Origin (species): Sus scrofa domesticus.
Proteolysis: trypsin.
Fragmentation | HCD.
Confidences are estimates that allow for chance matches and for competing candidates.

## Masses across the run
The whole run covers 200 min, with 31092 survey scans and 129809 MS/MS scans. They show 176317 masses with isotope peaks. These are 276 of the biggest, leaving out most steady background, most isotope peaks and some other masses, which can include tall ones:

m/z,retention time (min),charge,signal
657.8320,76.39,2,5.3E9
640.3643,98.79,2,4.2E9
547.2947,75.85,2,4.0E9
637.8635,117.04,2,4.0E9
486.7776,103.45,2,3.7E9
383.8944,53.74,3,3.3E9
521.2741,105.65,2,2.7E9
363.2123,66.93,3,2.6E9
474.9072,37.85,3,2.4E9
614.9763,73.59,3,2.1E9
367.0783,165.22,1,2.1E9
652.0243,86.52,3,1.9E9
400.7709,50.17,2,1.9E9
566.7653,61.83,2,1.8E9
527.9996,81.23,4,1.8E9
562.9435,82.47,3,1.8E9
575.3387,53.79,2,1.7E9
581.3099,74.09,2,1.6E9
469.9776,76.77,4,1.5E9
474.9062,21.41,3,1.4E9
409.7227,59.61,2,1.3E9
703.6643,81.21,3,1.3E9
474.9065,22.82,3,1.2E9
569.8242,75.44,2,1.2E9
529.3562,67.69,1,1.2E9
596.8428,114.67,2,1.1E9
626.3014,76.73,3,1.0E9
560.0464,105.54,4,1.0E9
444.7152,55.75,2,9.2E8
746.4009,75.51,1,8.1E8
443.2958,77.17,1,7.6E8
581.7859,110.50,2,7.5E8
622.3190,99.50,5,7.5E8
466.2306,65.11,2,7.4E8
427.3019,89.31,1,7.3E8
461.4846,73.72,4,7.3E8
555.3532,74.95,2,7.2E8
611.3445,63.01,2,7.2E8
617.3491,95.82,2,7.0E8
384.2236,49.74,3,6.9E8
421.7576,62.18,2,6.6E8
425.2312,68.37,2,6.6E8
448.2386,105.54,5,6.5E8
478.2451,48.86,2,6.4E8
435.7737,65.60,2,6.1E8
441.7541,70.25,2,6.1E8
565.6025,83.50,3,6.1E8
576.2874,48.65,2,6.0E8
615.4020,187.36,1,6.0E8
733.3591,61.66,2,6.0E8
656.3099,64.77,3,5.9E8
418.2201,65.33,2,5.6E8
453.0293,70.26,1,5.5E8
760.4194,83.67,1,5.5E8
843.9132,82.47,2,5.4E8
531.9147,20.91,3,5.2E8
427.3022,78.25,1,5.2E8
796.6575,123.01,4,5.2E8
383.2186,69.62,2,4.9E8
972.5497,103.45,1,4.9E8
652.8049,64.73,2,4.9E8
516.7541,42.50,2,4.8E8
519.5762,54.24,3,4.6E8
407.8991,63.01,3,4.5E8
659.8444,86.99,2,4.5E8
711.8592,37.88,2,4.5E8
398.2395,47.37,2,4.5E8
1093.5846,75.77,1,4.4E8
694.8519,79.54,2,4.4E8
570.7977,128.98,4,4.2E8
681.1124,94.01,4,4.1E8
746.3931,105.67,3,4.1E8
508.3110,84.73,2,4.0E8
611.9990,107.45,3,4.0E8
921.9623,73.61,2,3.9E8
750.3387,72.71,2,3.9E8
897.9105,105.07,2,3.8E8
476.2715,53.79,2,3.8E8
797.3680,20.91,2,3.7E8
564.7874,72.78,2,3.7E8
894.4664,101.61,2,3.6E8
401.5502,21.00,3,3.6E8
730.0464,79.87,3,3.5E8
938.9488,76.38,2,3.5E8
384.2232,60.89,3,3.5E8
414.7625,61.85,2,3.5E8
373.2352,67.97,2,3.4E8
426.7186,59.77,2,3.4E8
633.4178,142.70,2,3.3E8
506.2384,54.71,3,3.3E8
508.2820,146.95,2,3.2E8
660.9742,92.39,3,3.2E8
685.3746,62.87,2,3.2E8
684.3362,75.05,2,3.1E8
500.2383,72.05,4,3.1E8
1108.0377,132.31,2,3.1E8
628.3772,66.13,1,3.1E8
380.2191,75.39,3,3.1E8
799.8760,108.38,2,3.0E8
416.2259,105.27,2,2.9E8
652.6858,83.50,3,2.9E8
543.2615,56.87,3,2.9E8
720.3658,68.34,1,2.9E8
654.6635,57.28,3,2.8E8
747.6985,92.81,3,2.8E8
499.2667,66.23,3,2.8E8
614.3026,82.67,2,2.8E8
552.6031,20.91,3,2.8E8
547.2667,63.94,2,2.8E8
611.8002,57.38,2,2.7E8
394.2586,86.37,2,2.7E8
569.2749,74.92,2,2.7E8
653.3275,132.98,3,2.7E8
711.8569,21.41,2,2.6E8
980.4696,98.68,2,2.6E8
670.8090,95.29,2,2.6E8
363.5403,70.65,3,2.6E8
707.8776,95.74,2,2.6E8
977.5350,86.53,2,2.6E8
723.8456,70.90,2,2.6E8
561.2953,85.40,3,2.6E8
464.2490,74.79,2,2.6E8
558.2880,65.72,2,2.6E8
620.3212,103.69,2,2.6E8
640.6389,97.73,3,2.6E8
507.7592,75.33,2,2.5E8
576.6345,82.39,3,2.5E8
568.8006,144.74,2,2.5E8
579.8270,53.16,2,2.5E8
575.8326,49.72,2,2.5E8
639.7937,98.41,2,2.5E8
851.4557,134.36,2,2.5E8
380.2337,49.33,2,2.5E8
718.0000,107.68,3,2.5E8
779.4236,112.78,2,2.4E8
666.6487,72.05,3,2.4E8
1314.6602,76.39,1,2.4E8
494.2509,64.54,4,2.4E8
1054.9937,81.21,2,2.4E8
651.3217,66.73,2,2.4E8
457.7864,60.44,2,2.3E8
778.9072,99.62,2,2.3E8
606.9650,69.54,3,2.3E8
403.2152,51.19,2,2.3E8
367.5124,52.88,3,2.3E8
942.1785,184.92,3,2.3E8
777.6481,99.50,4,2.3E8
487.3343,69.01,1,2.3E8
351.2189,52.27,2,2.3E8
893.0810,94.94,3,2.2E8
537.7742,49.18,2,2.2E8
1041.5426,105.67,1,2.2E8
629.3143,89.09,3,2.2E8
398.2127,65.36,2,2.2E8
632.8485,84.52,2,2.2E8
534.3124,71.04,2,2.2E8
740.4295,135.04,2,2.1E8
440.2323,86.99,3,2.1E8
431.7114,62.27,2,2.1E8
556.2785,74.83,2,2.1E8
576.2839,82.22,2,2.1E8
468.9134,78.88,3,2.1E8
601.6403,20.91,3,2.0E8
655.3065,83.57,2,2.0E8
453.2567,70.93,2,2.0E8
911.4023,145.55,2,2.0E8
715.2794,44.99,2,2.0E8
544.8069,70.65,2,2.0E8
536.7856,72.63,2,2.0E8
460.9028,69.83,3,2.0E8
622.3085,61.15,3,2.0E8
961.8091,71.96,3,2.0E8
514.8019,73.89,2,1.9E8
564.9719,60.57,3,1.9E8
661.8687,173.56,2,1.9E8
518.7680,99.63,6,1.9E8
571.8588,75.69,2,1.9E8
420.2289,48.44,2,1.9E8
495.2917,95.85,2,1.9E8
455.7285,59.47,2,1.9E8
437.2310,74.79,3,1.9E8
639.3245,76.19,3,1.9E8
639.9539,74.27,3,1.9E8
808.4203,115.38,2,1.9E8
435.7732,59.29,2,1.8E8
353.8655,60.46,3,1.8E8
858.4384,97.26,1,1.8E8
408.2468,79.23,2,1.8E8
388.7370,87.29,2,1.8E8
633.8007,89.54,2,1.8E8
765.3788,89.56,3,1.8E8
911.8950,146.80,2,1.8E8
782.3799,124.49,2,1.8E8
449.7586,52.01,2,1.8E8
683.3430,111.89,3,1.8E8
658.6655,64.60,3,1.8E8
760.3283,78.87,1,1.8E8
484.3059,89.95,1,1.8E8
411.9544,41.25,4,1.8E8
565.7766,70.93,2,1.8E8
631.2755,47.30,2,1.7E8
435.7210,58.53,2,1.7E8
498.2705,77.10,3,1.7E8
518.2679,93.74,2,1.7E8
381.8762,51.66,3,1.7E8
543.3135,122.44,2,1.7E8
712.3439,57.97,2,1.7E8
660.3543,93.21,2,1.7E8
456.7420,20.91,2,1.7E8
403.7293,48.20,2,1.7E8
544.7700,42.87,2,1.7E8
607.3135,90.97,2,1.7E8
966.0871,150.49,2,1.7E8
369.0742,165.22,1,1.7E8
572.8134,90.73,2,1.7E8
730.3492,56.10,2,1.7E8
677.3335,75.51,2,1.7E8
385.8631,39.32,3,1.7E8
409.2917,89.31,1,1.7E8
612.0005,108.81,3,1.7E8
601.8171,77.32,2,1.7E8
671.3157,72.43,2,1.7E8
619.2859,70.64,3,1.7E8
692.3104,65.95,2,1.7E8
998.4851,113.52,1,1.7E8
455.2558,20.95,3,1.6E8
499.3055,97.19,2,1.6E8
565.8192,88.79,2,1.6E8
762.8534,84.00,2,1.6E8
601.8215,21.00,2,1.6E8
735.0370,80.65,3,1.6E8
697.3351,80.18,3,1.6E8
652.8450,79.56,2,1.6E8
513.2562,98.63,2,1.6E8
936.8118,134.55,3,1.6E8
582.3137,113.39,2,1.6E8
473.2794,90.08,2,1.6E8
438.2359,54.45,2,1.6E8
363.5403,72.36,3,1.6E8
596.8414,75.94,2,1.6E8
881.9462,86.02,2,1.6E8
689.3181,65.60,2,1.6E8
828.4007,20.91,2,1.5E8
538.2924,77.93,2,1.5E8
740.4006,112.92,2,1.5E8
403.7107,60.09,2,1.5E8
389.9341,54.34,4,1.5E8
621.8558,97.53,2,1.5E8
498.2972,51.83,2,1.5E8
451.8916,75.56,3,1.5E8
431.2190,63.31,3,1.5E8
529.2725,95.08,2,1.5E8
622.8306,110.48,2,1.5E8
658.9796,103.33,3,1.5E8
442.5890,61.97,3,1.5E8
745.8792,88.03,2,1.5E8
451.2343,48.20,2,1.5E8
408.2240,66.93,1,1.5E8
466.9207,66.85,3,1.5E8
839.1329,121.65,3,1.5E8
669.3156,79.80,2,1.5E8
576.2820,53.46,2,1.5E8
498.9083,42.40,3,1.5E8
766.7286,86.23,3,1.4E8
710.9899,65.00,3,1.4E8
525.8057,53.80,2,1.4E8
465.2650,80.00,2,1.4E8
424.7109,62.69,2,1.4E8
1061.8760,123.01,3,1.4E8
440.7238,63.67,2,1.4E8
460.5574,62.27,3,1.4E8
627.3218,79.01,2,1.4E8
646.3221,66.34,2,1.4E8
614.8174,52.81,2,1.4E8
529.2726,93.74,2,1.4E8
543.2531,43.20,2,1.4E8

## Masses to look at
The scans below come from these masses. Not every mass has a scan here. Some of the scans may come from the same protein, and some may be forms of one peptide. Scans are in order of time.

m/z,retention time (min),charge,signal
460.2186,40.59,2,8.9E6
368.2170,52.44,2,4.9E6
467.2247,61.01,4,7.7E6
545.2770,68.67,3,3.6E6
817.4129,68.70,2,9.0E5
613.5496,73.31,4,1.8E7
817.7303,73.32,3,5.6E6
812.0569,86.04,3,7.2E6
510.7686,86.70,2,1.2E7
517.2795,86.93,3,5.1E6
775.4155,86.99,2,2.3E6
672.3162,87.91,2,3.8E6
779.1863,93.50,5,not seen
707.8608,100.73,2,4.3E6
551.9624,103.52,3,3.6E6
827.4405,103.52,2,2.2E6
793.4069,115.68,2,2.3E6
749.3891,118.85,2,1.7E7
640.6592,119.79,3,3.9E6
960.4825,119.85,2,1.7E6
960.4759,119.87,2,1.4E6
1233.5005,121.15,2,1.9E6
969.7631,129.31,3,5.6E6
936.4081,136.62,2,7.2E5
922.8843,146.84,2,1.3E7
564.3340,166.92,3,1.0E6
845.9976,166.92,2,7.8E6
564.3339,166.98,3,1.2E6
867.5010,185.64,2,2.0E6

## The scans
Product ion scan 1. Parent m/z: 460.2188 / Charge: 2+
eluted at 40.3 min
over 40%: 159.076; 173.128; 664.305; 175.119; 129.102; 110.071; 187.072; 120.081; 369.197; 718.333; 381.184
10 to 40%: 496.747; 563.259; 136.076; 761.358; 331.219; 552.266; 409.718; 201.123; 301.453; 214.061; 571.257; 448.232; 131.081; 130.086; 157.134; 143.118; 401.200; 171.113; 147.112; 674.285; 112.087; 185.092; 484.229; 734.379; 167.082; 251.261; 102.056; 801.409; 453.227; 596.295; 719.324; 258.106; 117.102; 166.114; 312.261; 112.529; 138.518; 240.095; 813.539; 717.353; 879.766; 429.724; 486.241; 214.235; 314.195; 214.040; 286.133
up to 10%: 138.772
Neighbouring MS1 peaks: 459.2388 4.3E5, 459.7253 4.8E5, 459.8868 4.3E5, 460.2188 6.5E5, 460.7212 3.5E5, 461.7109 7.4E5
Best candidate: ASPTDC[Carbamidomethyl]IR
Certainty: 0.98
Could also be: nothing close
From: Lactotransferrin (LTF, P14632)
Annotated peaks: 175.119 = y1, 448.232 = y3, 563.259 = y4, 664.305 = y5, 761.358 = y6, 381.184 = y6++, 159.076 = b2, 131.081 = a2, 112.087 = immonium R-NH3

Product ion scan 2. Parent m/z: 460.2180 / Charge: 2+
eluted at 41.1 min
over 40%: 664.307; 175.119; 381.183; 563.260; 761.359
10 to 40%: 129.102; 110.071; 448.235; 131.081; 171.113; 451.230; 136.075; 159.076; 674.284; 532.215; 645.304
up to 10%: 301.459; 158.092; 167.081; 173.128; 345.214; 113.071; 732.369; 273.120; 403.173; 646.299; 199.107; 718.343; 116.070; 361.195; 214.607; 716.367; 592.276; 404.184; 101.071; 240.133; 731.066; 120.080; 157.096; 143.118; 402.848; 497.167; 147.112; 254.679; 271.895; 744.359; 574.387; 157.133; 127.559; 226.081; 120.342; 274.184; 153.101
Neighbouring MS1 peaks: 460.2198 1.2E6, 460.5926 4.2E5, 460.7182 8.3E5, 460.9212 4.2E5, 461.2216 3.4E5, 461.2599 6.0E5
Same precursor as scan 1. Recurring here: that scan's b2, y1, y3, y4, y5, y6 and y6++.
Best candidate: ASPTDC[Carbamidomethyl]IR
Certainty: 0.99
Could also be: nothing close
From: Lactotransferrin (LTF, P14632)
Annotated peaks: 175.119 = y1, 448.235 = y3, 563.260 = y4, 664.307 = y5, 761.359 = y6, 381.183 = y6++, 159.076 = b2, 158.092 = y1-NH3, 646.299 = y5-H2O, 131.081 = a2, 171.113 = int PT-CO, 199.107 = int PT

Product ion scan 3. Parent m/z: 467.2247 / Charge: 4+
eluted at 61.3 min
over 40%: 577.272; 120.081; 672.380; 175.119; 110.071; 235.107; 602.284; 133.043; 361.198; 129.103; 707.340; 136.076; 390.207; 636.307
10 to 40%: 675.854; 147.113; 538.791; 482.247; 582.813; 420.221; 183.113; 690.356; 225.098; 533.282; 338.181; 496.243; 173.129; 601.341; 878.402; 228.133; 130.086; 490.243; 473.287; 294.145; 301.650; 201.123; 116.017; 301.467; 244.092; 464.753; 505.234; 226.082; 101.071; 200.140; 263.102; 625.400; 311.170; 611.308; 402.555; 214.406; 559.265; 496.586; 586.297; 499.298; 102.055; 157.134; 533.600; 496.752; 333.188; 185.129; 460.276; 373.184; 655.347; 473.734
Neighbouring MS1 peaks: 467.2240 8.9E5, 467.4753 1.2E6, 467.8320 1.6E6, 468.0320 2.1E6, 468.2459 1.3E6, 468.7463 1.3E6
Best candidate: ADRDKYELLC[Carbamidomethyl]PDNTR
Certainty: 0.99
Could also be: nothing close
From: Lactotransferrin (LTF, P14632)
Annotated peaks: 175.119 = y1, 390.207 = y3, 505.234 = y4, 602.284 = y5, 301.650 = y5++, 559.265 = y9++, 586.297 = b5, 878.402 = b7, 496.243 = b8++, 373.184 = y3-NH3, 102.055 = immonium E, 133.043 = immonium C(cam), 136.076 = immonium Y

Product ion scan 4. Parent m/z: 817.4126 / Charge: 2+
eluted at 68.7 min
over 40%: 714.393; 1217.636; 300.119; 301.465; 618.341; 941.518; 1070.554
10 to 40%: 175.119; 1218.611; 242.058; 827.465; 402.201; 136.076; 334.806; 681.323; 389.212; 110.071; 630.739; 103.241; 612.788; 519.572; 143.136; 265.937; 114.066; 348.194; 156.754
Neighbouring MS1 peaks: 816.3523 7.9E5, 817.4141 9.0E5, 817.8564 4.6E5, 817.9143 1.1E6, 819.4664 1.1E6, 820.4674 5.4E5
Best candidate: ESTVFENLPQKADR
Certainty: 0.90
Could also be: nothing close
From: Lactotransferrin (LTF, P14632)
Annotated peaks: 175.119 = y1, 714.393 = y6, 827.465 = y7, 941.518 = y8, 1070.554 = y9, 1217.636 = y10, 300.119 = b3-H2O, 348.194 = int TVF

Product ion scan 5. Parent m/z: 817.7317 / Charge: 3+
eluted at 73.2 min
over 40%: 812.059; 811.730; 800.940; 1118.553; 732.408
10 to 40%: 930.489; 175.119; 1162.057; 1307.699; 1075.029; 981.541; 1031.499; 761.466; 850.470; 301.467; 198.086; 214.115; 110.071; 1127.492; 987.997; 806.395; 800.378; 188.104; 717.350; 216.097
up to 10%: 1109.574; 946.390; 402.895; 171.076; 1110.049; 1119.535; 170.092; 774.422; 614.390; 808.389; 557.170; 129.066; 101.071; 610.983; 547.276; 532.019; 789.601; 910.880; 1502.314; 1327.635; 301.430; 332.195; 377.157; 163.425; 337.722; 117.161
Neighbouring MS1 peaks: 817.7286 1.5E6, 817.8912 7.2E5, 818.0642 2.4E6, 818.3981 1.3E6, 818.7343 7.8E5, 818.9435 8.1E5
Best candidate: QSSSSDC[Carbamidomethyl]VHRPTQGYFAVAVVR
Certainty: 0.99
Could also be: nothing close
From: Lactotransferrin (LTF, P14632)
Annotated peaks: 175.119 = y1, 614.390 = y6, 761.466 = y7, 981.541 = y9, 1307.699 = y12, 732.408 = y13++, 800.940 = y14++, 850.470 = y15++, 930.489 = y16++, 987.997 = y17++, 1031.499 = y18++, 1075.029 = y19++, 1118.553 = y20++, 1162.057 = y21++, 216.097 = b2, 1110.049 = y20-NH3++, 198.086 = b2-H2O, 910.880 = b16-NH3++, 946.390 = b17-NH3++, 101.071 = a1, 188.104 = a2, 811.730 = prec-H2O+++, 812.059 = prec-NH3+++, 110.071 = immonium H

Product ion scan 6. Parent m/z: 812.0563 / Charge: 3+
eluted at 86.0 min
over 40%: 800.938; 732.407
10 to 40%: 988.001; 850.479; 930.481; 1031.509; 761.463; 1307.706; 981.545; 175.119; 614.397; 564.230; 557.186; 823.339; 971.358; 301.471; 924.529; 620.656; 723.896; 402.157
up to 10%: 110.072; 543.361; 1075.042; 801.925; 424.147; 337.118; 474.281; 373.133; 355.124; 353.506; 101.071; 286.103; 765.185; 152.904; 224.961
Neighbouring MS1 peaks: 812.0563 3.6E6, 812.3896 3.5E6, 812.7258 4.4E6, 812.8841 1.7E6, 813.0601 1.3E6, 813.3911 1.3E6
Compared with scan 5, this peptide measures about 17.03 Da lighter. The peaks in common include that scan's y12, y13++, y14++, y15++, y16++, y17++, y18++ and y19++.
Best candidate: [Gln->pyro-Glu]-QSSSSDC[Carbamidomethyl]VHRPTQGYFAVAVVR
Certainty: 0.99
Could also be: nothing close
From: Lactotransferrin (LTF, P14632)
Annotated peaks: 175.119 = y1, 543.361 = y5, 614.397 = y6, 761.463 = y7, 924.529 = y8, 981.545 = y9, 1307.706 = y12, 732.407 = y13++, 800.938 = y14++, 850.479 = y15++, 930.481 = y16++, 988.001 = y17++, 1031.509 = y18++, 1075.042 = y19++, 286.103 = b3, 373.133 = b4, 971.358 = b9, 564.230 = b10++, 723.896 = y13-NH3++, 355.124 = b4-H2O, 557.186 = b6-H2O, 101.071 = immonium Q, 110.072 = immonium H

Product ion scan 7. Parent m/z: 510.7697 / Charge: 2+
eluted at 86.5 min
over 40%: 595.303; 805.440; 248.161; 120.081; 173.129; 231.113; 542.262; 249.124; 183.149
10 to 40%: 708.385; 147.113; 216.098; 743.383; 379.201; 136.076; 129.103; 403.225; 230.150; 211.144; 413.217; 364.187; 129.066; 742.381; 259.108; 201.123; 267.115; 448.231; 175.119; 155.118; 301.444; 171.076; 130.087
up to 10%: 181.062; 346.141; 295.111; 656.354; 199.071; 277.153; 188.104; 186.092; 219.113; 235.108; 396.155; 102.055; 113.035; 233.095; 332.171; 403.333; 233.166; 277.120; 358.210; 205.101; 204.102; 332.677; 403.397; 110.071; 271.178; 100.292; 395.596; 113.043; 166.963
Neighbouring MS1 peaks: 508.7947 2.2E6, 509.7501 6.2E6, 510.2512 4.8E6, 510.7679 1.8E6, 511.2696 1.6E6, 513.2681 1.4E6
Best candidate: TNPIFC[Carbamidomethyl]IR
Certainty: 0.99
Could also be: nothing close
From: a variant or close relative of Lactotransferrin (LTF, P14632)
Annotated peaks: 175.119 = y1, 448.231 = y3, 595.303 = y4, 708.385 = y5, 805.440 = y6, 403.225 = y6++, 216.098 = b2, 271.178 = y2-NH3, 199.071 = b2-NH3, 188.104 = a2, 358.210 = int PIF, 120.081 = immonium F

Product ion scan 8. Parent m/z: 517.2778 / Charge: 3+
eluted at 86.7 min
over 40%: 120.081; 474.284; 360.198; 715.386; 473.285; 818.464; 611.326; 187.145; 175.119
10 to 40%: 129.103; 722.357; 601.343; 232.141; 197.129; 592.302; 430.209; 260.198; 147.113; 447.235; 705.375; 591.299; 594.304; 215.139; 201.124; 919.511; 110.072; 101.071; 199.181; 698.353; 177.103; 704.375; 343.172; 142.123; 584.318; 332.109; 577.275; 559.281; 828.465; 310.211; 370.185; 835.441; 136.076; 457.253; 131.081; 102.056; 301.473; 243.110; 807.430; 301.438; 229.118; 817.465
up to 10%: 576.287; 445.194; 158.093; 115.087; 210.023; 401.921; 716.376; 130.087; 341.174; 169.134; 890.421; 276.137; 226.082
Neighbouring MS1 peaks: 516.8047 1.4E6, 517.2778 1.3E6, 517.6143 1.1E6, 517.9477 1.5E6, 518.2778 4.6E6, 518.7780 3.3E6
Best candidate: KGFNFQLNQLQGR
Certainty: 0.99
Could also be: nothing close
From: Lactotransferrin (LTF, P14632)
Annotated peaks: 175.119 = y1, 232.141 = y2, 360.198 = y3, 473.285 = y4, 601.343 = y5, 715.386 = y6, 828.465 = y7, 447.235 = b4, 594.304 = b5, 722.357 = b6, 835.441 = b7, 158.093 = y1-NH3, 343.172 = y3-NH3, 584.318 = y5-NH3, 698.353 = y6-NH3, 430.209 = b4-NH3, 576.287 = b5-H2O, 577.275 = b5-NH3, 243.110 = int NQ, 101.071 = immonium Q, 120.081 = immonium F

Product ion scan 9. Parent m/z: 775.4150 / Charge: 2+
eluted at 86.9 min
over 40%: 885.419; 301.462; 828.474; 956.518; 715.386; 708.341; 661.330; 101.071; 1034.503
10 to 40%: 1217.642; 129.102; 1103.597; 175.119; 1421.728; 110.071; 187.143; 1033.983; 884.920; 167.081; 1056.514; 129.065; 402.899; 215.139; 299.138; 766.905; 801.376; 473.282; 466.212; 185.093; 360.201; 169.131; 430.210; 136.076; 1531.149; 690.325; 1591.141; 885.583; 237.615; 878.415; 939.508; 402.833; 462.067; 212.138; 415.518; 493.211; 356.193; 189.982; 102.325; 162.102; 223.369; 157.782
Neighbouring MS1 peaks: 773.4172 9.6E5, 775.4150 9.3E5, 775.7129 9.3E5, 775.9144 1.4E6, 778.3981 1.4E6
The same neutral mass as scan 8, at another charge and at about the same time. The peaks in common include scan 8's y1, y3, y4, y6 and y7.
Best candidate: KGFNFQLNQLQGR
Certainty: 0.99
Could also be: nothing close
From: Lactotransferrin (LTF, P14632)
Annotated peaks: 175.119 = y1, 360.201 = y3, 473.282 = y4, 715.386 = y6, 828.474 = y7, 956.518 = y8, 1103.597 = y9, 1217.642 = y10, 1421.728 = y12, 939.508 = y8-NH3, 430.210 = b4-NH3, 766.905 = prec-NH3++, 356.193 = int QLN, 466.212 = int GFNF, 101.071 = immonium Q

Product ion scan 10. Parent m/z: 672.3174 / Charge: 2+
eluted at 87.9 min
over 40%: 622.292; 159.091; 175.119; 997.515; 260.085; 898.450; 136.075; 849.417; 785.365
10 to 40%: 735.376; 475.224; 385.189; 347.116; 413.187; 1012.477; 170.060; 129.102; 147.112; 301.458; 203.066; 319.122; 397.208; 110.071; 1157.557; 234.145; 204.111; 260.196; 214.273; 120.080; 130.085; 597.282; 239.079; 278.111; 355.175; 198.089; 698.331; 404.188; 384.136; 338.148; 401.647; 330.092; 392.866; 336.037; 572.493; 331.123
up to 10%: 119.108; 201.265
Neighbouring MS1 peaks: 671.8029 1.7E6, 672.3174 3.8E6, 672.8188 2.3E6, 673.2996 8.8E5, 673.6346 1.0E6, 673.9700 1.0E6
Best candidate: WC[Carbamidomethyl]VISTAEYSK
Certainty: 0.99
Could also be: nothing close
From: Lactotransferrin (LTF, P14632)
Annotated peaks: 147.112 = y1, 234.145 = y2, 397.208 = y3, 597.282 = y5, 698.331 = y6, 785.365 = y7, 898.450 = y8, 997.515 = y9, 1157.557 = y10, 347.116 = b2, 129.102 = y1-H2O, 130.085 = y1-NH3, 319.122 = a2, 136.075 = immonium Y, 159.091 = immonium W
Probable co-eluting peptide: SDGAYNIFANDR [z=2] - 175.119 = y1, 203.066 = b2, 260.085 = b3, 331.123 = b4, 404.188 = y3, 475.224 = y4, 622.292 = y5, 735.376 = y6, 849.417 = y7, 1012.477 = y8

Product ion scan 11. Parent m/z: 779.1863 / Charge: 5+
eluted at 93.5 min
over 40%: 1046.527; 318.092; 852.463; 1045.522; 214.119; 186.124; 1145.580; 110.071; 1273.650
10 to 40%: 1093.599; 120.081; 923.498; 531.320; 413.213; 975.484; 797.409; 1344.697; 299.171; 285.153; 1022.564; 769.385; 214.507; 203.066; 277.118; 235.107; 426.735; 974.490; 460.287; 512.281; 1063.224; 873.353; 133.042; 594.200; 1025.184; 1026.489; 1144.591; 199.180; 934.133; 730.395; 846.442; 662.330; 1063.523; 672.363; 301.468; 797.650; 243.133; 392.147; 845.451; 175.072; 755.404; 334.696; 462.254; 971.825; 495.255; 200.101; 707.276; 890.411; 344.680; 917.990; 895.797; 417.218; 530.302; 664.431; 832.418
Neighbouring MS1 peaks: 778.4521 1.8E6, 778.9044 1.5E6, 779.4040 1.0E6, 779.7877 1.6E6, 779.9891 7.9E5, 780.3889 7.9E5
Best candidate: SDDFELLC[Carbamidomethyl]LNGTRKPVTEAQNC[Carbamidomethyl]HLAVAPSHAVVSR
Certainty: 0.90
Could also be: nothing close
From: a variant or close relative of Lactotransferrin (LTF, P14632)
Annotated peaks: 460.287 = y4, 531.320 = y5, 334.696 = y6++, 755.404 = y7, 852.463 = y8, 426.735 = y8++, 923.498 = y9, 462.254 = y9++, 1022.564 = y10, 1093.599 = y11, 895.797 = y25+++, 203.066 = b2, 318.092 = b3, 594.200 = b5, 707.276 = b6, 175.072 = a2, 110.071 = immonium H, 120.081 = immonium F, 133.042 = immonium C(cam)
Probable co-eluting peptide: NVAQVAEDTVLQNR [z=2] - 214.119 = b2, 285.153 = b3, 413.213 = b4, 417.218 = y3, 512.281 = b5, 530.302 = y4, 1045.522 = y9, 1144.591 = y10

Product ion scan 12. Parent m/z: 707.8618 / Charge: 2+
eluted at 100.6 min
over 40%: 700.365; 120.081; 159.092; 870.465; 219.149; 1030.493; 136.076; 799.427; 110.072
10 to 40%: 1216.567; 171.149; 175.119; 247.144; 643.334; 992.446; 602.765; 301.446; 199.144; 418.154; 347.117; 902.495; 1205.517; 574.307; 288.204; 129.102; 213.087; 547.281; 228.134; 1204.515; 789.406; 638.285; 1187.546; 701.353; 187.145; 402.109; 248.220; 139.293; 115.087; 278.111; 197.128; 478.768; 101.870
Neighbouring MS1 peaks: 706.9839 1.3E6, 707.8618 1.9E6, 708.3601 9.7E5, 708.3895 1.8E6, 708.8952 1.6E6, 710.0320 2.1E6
Best candidate: VVWC[Carbamidomethyl]AVGPEELR
Certainty: 0.99
Could also be: nothing close
From: Lactotransferrin (LTF, P14632)
Annotated peaks: 175.119 = y1, 288.204 = y2, 643.334 = y5, 700.365 = y6, 799.427 = y7, 870.465 = y8, 1030.493 = y9, 1216.567 = y10, 199.144 = b2, 171.149 = a2, 228.134 = int AVG, 347.117 = int WC[Carbamidomethyl], 418.154 = int WC[Carbamidomethyl]A, 159.092 = immonium W

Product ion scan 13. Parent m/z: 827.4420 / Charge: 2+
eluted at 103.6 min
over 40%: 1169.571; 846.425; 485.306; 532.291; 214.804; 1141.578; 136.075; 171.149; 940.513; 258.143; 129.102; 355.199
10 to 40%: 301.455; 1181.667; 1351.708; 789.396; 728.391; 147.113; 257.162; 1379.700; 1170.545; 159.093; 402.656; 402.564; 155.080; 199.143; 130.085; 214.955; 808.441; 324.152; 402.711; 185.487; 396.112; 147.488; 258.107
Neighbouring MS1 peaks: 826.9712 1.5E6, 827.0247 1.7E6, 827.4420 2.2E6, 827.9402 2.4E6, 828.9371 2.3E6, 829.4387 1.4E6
Best candidate: RFLDWAGPPEPLQK
Certainty: 0.90
Could also be: nothing close
From: Lactotransferrin (LTF, P14632)
Annotated peaks: 147.113 = y1, 485.306 = y4, 808.441 = y7, 532.291 = b4, 789.396 = b6, 846.425 = b7, 1169.571 = b10, 1379.700 = b12, 129.102 = y1-H2O, 130.085 = y1-NH3, 257.162 = y2-H2O, 258.143 = y2-NH3, 1141.578 = a10, 1351.708 = a12, 324.152 = int PPE, 159.093 = immonium W

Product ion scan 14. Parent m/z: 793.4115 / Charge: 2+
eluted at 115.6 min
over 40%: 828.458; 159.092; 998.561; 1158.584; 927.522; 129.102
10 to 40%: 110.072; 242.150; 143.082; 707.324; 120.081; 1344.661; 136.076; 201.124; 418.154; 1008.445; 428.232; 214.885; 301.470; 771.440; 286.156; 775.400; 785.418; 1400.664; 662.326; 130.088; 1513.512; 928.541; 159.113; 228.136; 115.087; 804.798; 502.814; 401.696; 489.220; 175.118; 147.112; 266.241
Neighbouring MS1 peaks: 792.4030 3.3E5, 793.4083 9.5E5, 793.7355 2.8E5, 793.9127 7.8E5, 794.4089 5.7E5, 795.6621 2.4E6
Best candidate: [Carbamyl]-VVWC[Carbamidomethyl]AVGPEELRK
Certainty: 0.85
Could also be: nothing close
From: Lactotransferrin (LTF, P14632)
Annotated peaks: 147.112 = y1, 771.440 = y6, 828.458 = y7, 927.522 = y8, 998.561 = y9, 1158.584 = y10, 1344.661 = y11, 143.082 = b1, 242.150 = b2, 428.232 = b3, 129.102 = y1-H2O, 130.088 = y1-NH3, 115.087 = a1, 228.136 = int AVG, 286.156 = int VW, 418.154 = int WC[Carbamidomethyl]A, 159.092 = immonium W

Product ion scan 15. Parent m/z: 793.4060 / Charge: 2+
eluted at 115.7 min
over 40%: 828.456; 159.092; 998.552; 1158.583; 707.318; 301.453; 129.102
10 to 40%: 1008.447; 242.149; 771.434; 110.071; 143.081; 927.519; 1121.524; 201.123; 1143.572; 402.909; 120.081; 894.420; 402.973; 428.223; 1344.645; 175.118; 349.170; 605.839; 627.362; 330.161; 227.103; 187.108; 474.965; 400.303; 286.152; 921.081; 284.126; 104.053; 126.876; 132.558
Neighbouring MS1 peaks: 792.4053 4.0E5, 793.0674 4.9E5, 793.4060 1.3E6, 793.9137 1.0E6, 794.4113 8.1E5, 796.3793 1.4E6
Same precursor as scan 14 and at about the same time. Shared peaks include that scan's b2, b3, y6, y7, y8, y9, y10 and y11.
Best candidate: [Carbamyl]-VVWC[Carbamidomethyl]AVGPEELRK
Certainty: 0.85
Could also be: nothing close
From: Lactotransferrin (LTF, P14632)
Annotated peaks: 771.434 = y6, 828.456 = y7, 927.519 = y8, 998.552 = y9, 1158.583 = y10, 1344.645 = y11, 143.081 = b1, 242.149 = b2, 428.223 = b3, 129.102 = y1-H2O, 894.420 = b8-H2O, 227.103 = int PE, 286.152 = int VW, 159.092 = immonium W

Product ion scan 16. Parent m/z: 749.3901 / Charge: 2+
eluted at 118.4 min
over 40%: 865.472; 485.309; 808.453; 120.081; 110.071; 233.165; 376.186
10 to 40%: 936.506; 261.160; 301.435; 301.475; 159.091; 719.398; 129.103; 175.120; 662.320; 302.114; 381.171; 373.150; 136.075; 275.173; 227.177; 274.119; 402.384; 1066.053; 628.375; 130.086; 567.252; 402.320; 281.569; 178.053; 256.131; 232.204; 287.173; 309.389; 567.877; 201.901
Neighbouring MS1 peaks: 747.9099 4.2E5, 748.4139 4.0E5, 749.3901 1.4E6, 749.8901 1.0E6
Against scan 13, this peptide measures about 156.10 Da lighter. The peaks in common include that scan's y4 and y7. Moved by the same mass: that scan's b4 to 376.186 (b3 here).
Best candidate: FLDWAGPPEPLQK
Certainty: 0.99
Could also be: nothing close
From: Lactotransferrin (LTF, P14632)
Annotated peaks: 275.173 = y2, 485.309 = y4, 808.453 = y7, 865.472 = y8, 936.506 = y9, 261.160 = b2, 376.186 = b3, 129.103 = y1-H2O, 130.086 = y1-NH3, 233.165 = a2, 274.119 = int DW-CO, 302.114 = int DW, 373.150 = int DWA, 120.081 = immonium F, 159.091 = immonium W

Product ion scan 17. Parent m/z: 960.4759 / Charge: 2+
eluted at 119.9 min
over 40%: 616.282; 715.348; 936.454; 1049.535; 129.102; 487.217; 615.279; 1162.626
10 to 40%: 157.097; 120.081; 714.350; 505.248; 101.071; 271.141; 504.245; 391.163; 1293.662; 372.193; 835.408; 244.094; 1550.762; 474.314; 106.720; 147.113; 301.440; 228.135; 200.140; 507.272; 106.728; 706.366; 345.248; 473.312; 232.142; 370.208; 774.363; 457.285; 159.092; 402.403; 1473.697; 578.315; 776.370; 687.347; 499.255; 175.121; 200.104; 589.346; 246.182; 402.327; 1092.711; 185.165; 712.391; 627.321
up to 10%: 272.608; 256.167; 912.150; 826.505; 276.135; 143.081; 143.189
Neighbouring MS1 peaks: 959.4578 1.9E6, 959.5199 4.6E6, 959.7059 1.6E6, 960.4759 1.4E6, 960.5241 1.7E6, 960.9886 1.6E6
Best candidate: AAQVEQMLLTEQAQFGR
Certainty: 0.90
Could also be: nothing close
From: a variant or close relative of Lactotransferrin (LTF, P14632)
Annotated peaks: 175.121 = y1, 232.142 = y2, 507.272 = y4, 578.315 = y5, 706.366 = y6, 835.408 = y7, 936.454 = y8, 1049.535 = y9, 1162.626 = y10, 1293.662 = y11, 1550.762 = y13, 143.081 = b2, 271.141 = b3, 370.208 = b4, 499.255 = b5, 627.321 = b6, 101.071 = immonium Q, 120.081 = immonium F

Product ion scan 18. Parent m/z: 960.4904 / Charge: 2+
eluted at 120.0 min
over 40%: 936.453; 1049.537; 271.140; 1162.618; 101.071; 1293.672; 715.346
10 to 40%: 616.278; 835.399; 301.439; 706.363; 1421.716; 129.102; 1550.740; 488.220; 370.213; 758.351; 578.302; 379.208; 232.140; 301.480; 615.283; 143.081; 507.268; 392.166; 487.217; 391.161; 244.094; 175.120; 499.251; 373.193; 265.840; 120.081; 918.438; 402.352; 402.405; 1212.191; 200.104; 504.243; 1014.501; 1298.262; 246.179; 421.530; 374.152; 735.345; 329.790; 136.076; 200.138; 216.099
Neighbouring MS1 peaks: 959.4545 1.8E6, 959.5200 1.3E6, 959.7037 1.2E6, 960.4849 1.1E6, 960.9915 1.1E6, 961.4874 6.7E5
Same precursor as scan 17 and at about the same time. Shared peaks include that scan's y5, y6, y7, y8, y9, y10, y11 and y13.
Best candidate: AAQVEQMLLTEQAQFGR
Certainty: 0.90
Could also be: nothing close
From: a variant or close relative of Lactotransferrin (LTF, P14632)
Annotated peaks: 175.120 = y1, 232.140 = y2, 379.208 = y3, 507.268 = y4, 578.302 = y5, 706.363 = y6, 835.399 = y7, 936.453 = y8, 1049.537 = y9, 1162.618 = y10, 1293.672 = y11, 1421.716 = y12, 1550.740 = y13, 143.081 = b2, 271.140 = b3, 370.213 = b4, 499.251 = b5, 758.351 = b7, 918.438 = y8-H2O, 200.104 = int AQ, 373.193 = int QML, 488.220 = int VEQM, 101.071 = immonium Q, 120.081 = immonium F

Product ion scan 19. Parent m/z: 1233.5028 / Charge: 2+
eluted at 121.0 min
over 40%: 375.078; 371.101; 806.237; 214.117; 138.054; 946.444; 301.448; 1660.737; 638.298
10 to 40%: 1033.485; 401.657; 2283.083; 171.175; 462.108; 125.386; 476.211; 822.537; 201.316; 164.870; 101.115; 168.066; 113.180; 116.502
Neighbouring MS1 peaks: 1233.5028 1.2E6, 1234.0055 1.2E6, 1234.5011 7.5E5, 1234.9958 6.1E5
Best candidate: C[Pyro-carbamidomethyl]AC[Carbamidomethyl]SSQEPYFGYSGAFNC[Carbamidomethyl]LHK
Certainty: 0.40
Could also be: nothing close
From: Lactotransferrin (LTF, P14632), if the peptide is right
Annotated peaks: 946.444 = y8, 1033.485 = y9, 1660.737 = y14, 375.078 = b3, 462.108 = b4, 806.237 = b7

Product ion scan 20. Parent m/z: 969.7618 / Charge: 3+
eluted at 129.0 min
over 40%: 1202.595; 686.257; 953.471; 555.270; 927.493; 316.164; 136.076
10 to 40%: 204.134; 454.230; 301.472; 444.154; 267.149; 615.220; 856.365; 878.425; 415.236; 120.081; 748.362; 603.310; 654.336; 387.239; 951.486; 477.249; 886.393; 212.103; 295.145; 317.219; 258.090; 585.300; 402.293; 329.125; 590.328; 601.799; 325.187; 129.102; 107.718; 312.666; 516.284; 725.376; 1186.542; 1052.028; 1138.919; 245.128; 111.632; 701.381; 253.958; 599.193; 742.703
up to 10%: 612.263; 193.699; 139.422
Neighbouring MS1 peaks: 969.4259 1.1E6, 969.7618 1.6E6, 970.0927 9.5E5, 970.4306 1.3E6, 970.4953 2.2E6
Best candidate: FFSQSC[Carbamidomethyl]VPC[Carbamidomethyl]ADGNAYPNLC[Carbamidomethyl]QLC[Carbamidomethyl]IGK as its M+1 isotope
Certainty: 0.85
Could also be: nothing close
From: Lactotransferrin (LTF, P14632)
Annotated peaks: 204.134 = y2, 317.219 = y3, 477.249 = y4, 590.328 = y5, 878.425 = y7, 1202.595 = y10, 601.799 = y10++, 295.145 = b2, 856.365 = b7, 129.102 = y1-H2O, 267.149 = a2, 325.187 = int PNL, 329.125 = int PC[Carbamidomethyl]A, 444.154 = int PC[Carbamidomethyl]AD, 615.220 = int PC[Carbamidomethyl]ADGN, 120.081 = immonium F, 136.076 = immonium Y

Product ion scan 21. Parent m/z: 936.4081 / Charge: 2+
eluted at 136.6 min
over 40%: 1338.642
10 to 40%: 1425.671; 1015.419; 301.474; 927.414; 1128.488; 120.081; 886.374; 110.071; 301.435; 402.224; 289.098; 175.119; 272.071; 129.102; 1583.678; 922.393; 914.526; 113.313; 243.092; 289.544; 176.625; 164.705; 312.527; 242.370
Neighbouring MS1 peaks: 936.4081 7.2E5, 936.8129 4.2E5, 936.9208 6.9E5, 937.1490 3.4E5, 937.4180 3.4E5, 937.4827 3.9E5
Best candidate: QC[Carbamidomethyl]SASPLLEAC[Carbamidomethyl]AFMMR
Certainty: 0.90
Could also be: nothing close
From: a variant or close relative of Lactotransferrin (LTF, P14632)
Annotated peaks: 175.119 = y1, 886.374 = y7, 1015.419 = y8, 1338.642 = y11, 1425.671 = y12, 289.098 = b2, 272.071 = b2-NH3, 927.414 = prec-H2O++, 120.081 = immonium F

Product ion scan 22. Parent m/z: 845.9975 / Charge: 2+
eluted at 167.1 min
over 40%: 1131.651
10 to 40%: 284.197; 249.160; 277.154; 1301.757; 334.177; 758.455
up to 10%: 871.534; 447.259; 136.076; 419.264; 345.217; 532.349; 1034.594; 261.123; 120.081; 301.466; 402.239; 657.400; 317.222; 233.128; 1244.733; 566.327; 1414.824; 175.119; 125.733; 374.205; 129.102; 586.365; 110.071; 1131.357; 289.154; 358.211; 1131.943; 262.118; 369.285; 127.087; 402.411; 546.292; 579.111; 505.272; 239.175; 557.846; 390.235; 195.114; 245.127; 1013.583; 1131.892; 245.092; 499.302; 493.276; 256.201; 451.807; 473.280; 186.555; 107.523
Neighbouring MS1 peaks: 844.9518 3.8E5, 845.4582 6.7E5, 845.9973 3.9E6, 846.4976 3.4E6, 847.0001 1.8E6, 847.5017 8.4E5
Best candidate: LYLGLPYLTAIQGLR
Certainty: 0.99
Could also be: nothing close
From: Lactotransferrin (LTF, P14632)
Annotated peaks: 175.119 = y1, 473.280 = y4, 586.365 = y5, 758.455 = y7, 871.534 = y8, 1131.651 = y10, 566.327 = y10++, 1244.733 = y11, 1301.757 = y12, 277.154 = b2, 390.235 = b3, 447.259 = b4, 657.400 = b6, 1034.594 = b9, 249.160 = a2, 419.264 = a4, 233.128 = int PY-CO, 261.123 = int PY, 284.197 = int LGL, 334.177 = int YLG, 374.205 = int LPY, 546.292 = int PYLTA, 136.076 = immonium Y

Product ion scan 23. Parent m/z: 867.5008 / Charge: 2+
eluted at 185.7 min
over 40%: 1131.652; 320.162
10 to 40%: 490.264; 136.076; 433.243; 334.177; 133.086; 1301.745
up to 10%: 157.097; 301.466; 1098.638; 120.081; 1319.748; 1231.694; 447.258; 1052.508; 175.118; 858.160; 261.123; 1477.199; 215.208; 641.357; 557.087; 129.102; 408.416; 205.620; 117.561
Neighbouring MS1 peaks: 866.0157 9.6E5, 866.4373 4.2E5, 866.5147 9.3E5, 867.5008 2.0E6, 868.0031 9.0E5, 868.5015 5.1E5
Best candidate: [Carbamyl]-LYLGLPYLTAIQGLR
Certainty: 0.40
Could also be: nothing close
From: Lactotransferrin (LTF, P14632), if the peptide is right
Annotated peaks: 175.118 = y1, 1131.652 = y10, 1301.745 = y12, 157.097 = b1, 320.162 = b2, 433.243 = b3, 490.264 = b4, 129.102 = a1, 261.123 = int PY, 334.177 = int YLG, 447.258 = int YLGL, 136.076 = immonium Y

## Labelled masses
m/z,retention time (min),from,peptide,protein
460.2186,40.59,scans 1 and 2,ASPTDC[Carbamidomethyl]IR,LTF
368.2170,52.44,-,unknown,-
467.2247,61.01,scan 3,ADRDKYELLC[Carbamidomethyl]PDNTR,LTF
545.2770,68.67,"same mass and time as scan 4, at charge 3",ESTVFENLPQKADR,LTF
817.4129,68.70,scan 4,ESTVFENLPQKADR,LTF
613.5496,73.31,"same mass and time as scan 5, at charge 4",QSSSSDC[Carbamidomethyl]VHRPTQGYFAVAVVR,LTF
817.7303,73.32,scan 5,QSSSSDC[Carbamidomethyl]VHRPTQGYFAVAVVR,LTF
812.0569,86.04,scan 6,[Gln->pyro-Glu]-QSSSSDC[Carbamidomethyl]VHRPTQGYFAVAVVR,LTF
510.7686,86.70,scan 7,TNPIFC[Carbamidomethyl]IR,a variant or close relative of LTF
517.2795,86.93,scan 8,KGFNFQLNQLQGR,LTF
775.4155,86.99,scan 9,KGFNFQLNQLQGR,LTF
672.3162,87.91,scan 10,WC[Carbamidomethyl]VISTAEYSK,LTF
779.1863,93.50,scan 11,SDDFELLC[Carbamidomethyl]LNGTRKPVTEAQNC[Carbamidomethyl]HLAVAPSHAVVSR,a variant or close relative of LTF
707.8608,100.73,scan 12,VVWC[Carbamidomethyl]AVGPEELR,LTF
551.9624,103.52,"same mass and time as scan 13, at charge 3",RFLDWAGPPEPLQK,LTF
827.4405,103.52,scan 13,RFLDWAGPPEPLQK,LTF
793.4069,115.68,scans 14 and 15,[Carbamyl]-VVWC[Carbamidomethyl]AVGPEELRK,LTF
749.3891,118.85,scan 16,FLDWAGPPEPLQK,LTF
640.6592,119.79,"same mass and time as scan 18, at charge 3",AAQVEQMLLTEQAQFGR,a variant or close relative of LTF
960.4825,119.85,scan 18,AAQVEQMLLTEQAQFGR,a variant or close relative of LTF
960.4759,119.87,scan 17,AAQVEQMLLTEQAQFGR,a variant or close relative of LTF
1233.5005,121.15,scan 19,C[Pyro-carbamidomethyl]AC[Carbamidomethyl]SSQEPYFGYSGAFNC[Carbamidomethyl]LHK (only a guess),"LTF, if the peptide is right"
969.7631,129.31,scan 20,FFSQSC[Carbamidomethyl]VPC[Carbamidomethyl]ADGNAYPNLC[Carbamidomethyl]QLC[Carbamidomethyl]IGK as its M+1 isotope,LTF
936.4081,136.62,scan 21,QC[Carbamidomethyl]SASPLLEAC[Carbamidomethyl]AFMMR,a variant or close relative of LTF
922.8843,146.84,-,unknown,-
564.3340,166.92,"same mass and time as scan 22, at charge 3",LYLGLPYLTAIQGLR,LTF
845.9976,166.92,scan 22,LYLGLPYLTAIQGLR,LTF
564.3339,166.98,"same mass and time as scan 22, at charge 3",LYLGLPYLTAIQGLR,LTF
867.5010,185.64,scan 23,[Carbamyl]-LYLGLPYLTAIQGLR (only a guess),"LTF, if the peptide is right"

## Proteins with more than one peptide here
- Scans 1, 2, 3, 4, 5, 6, 7, 8, 9, 10, 11, 12, 13, 14, 15, 16, 17, 18, 20, 21 and 22: 16 peptides of Lactotransferrin (LTF, P14632) or of its close relatives. Scans 19 and 23 may belong here too.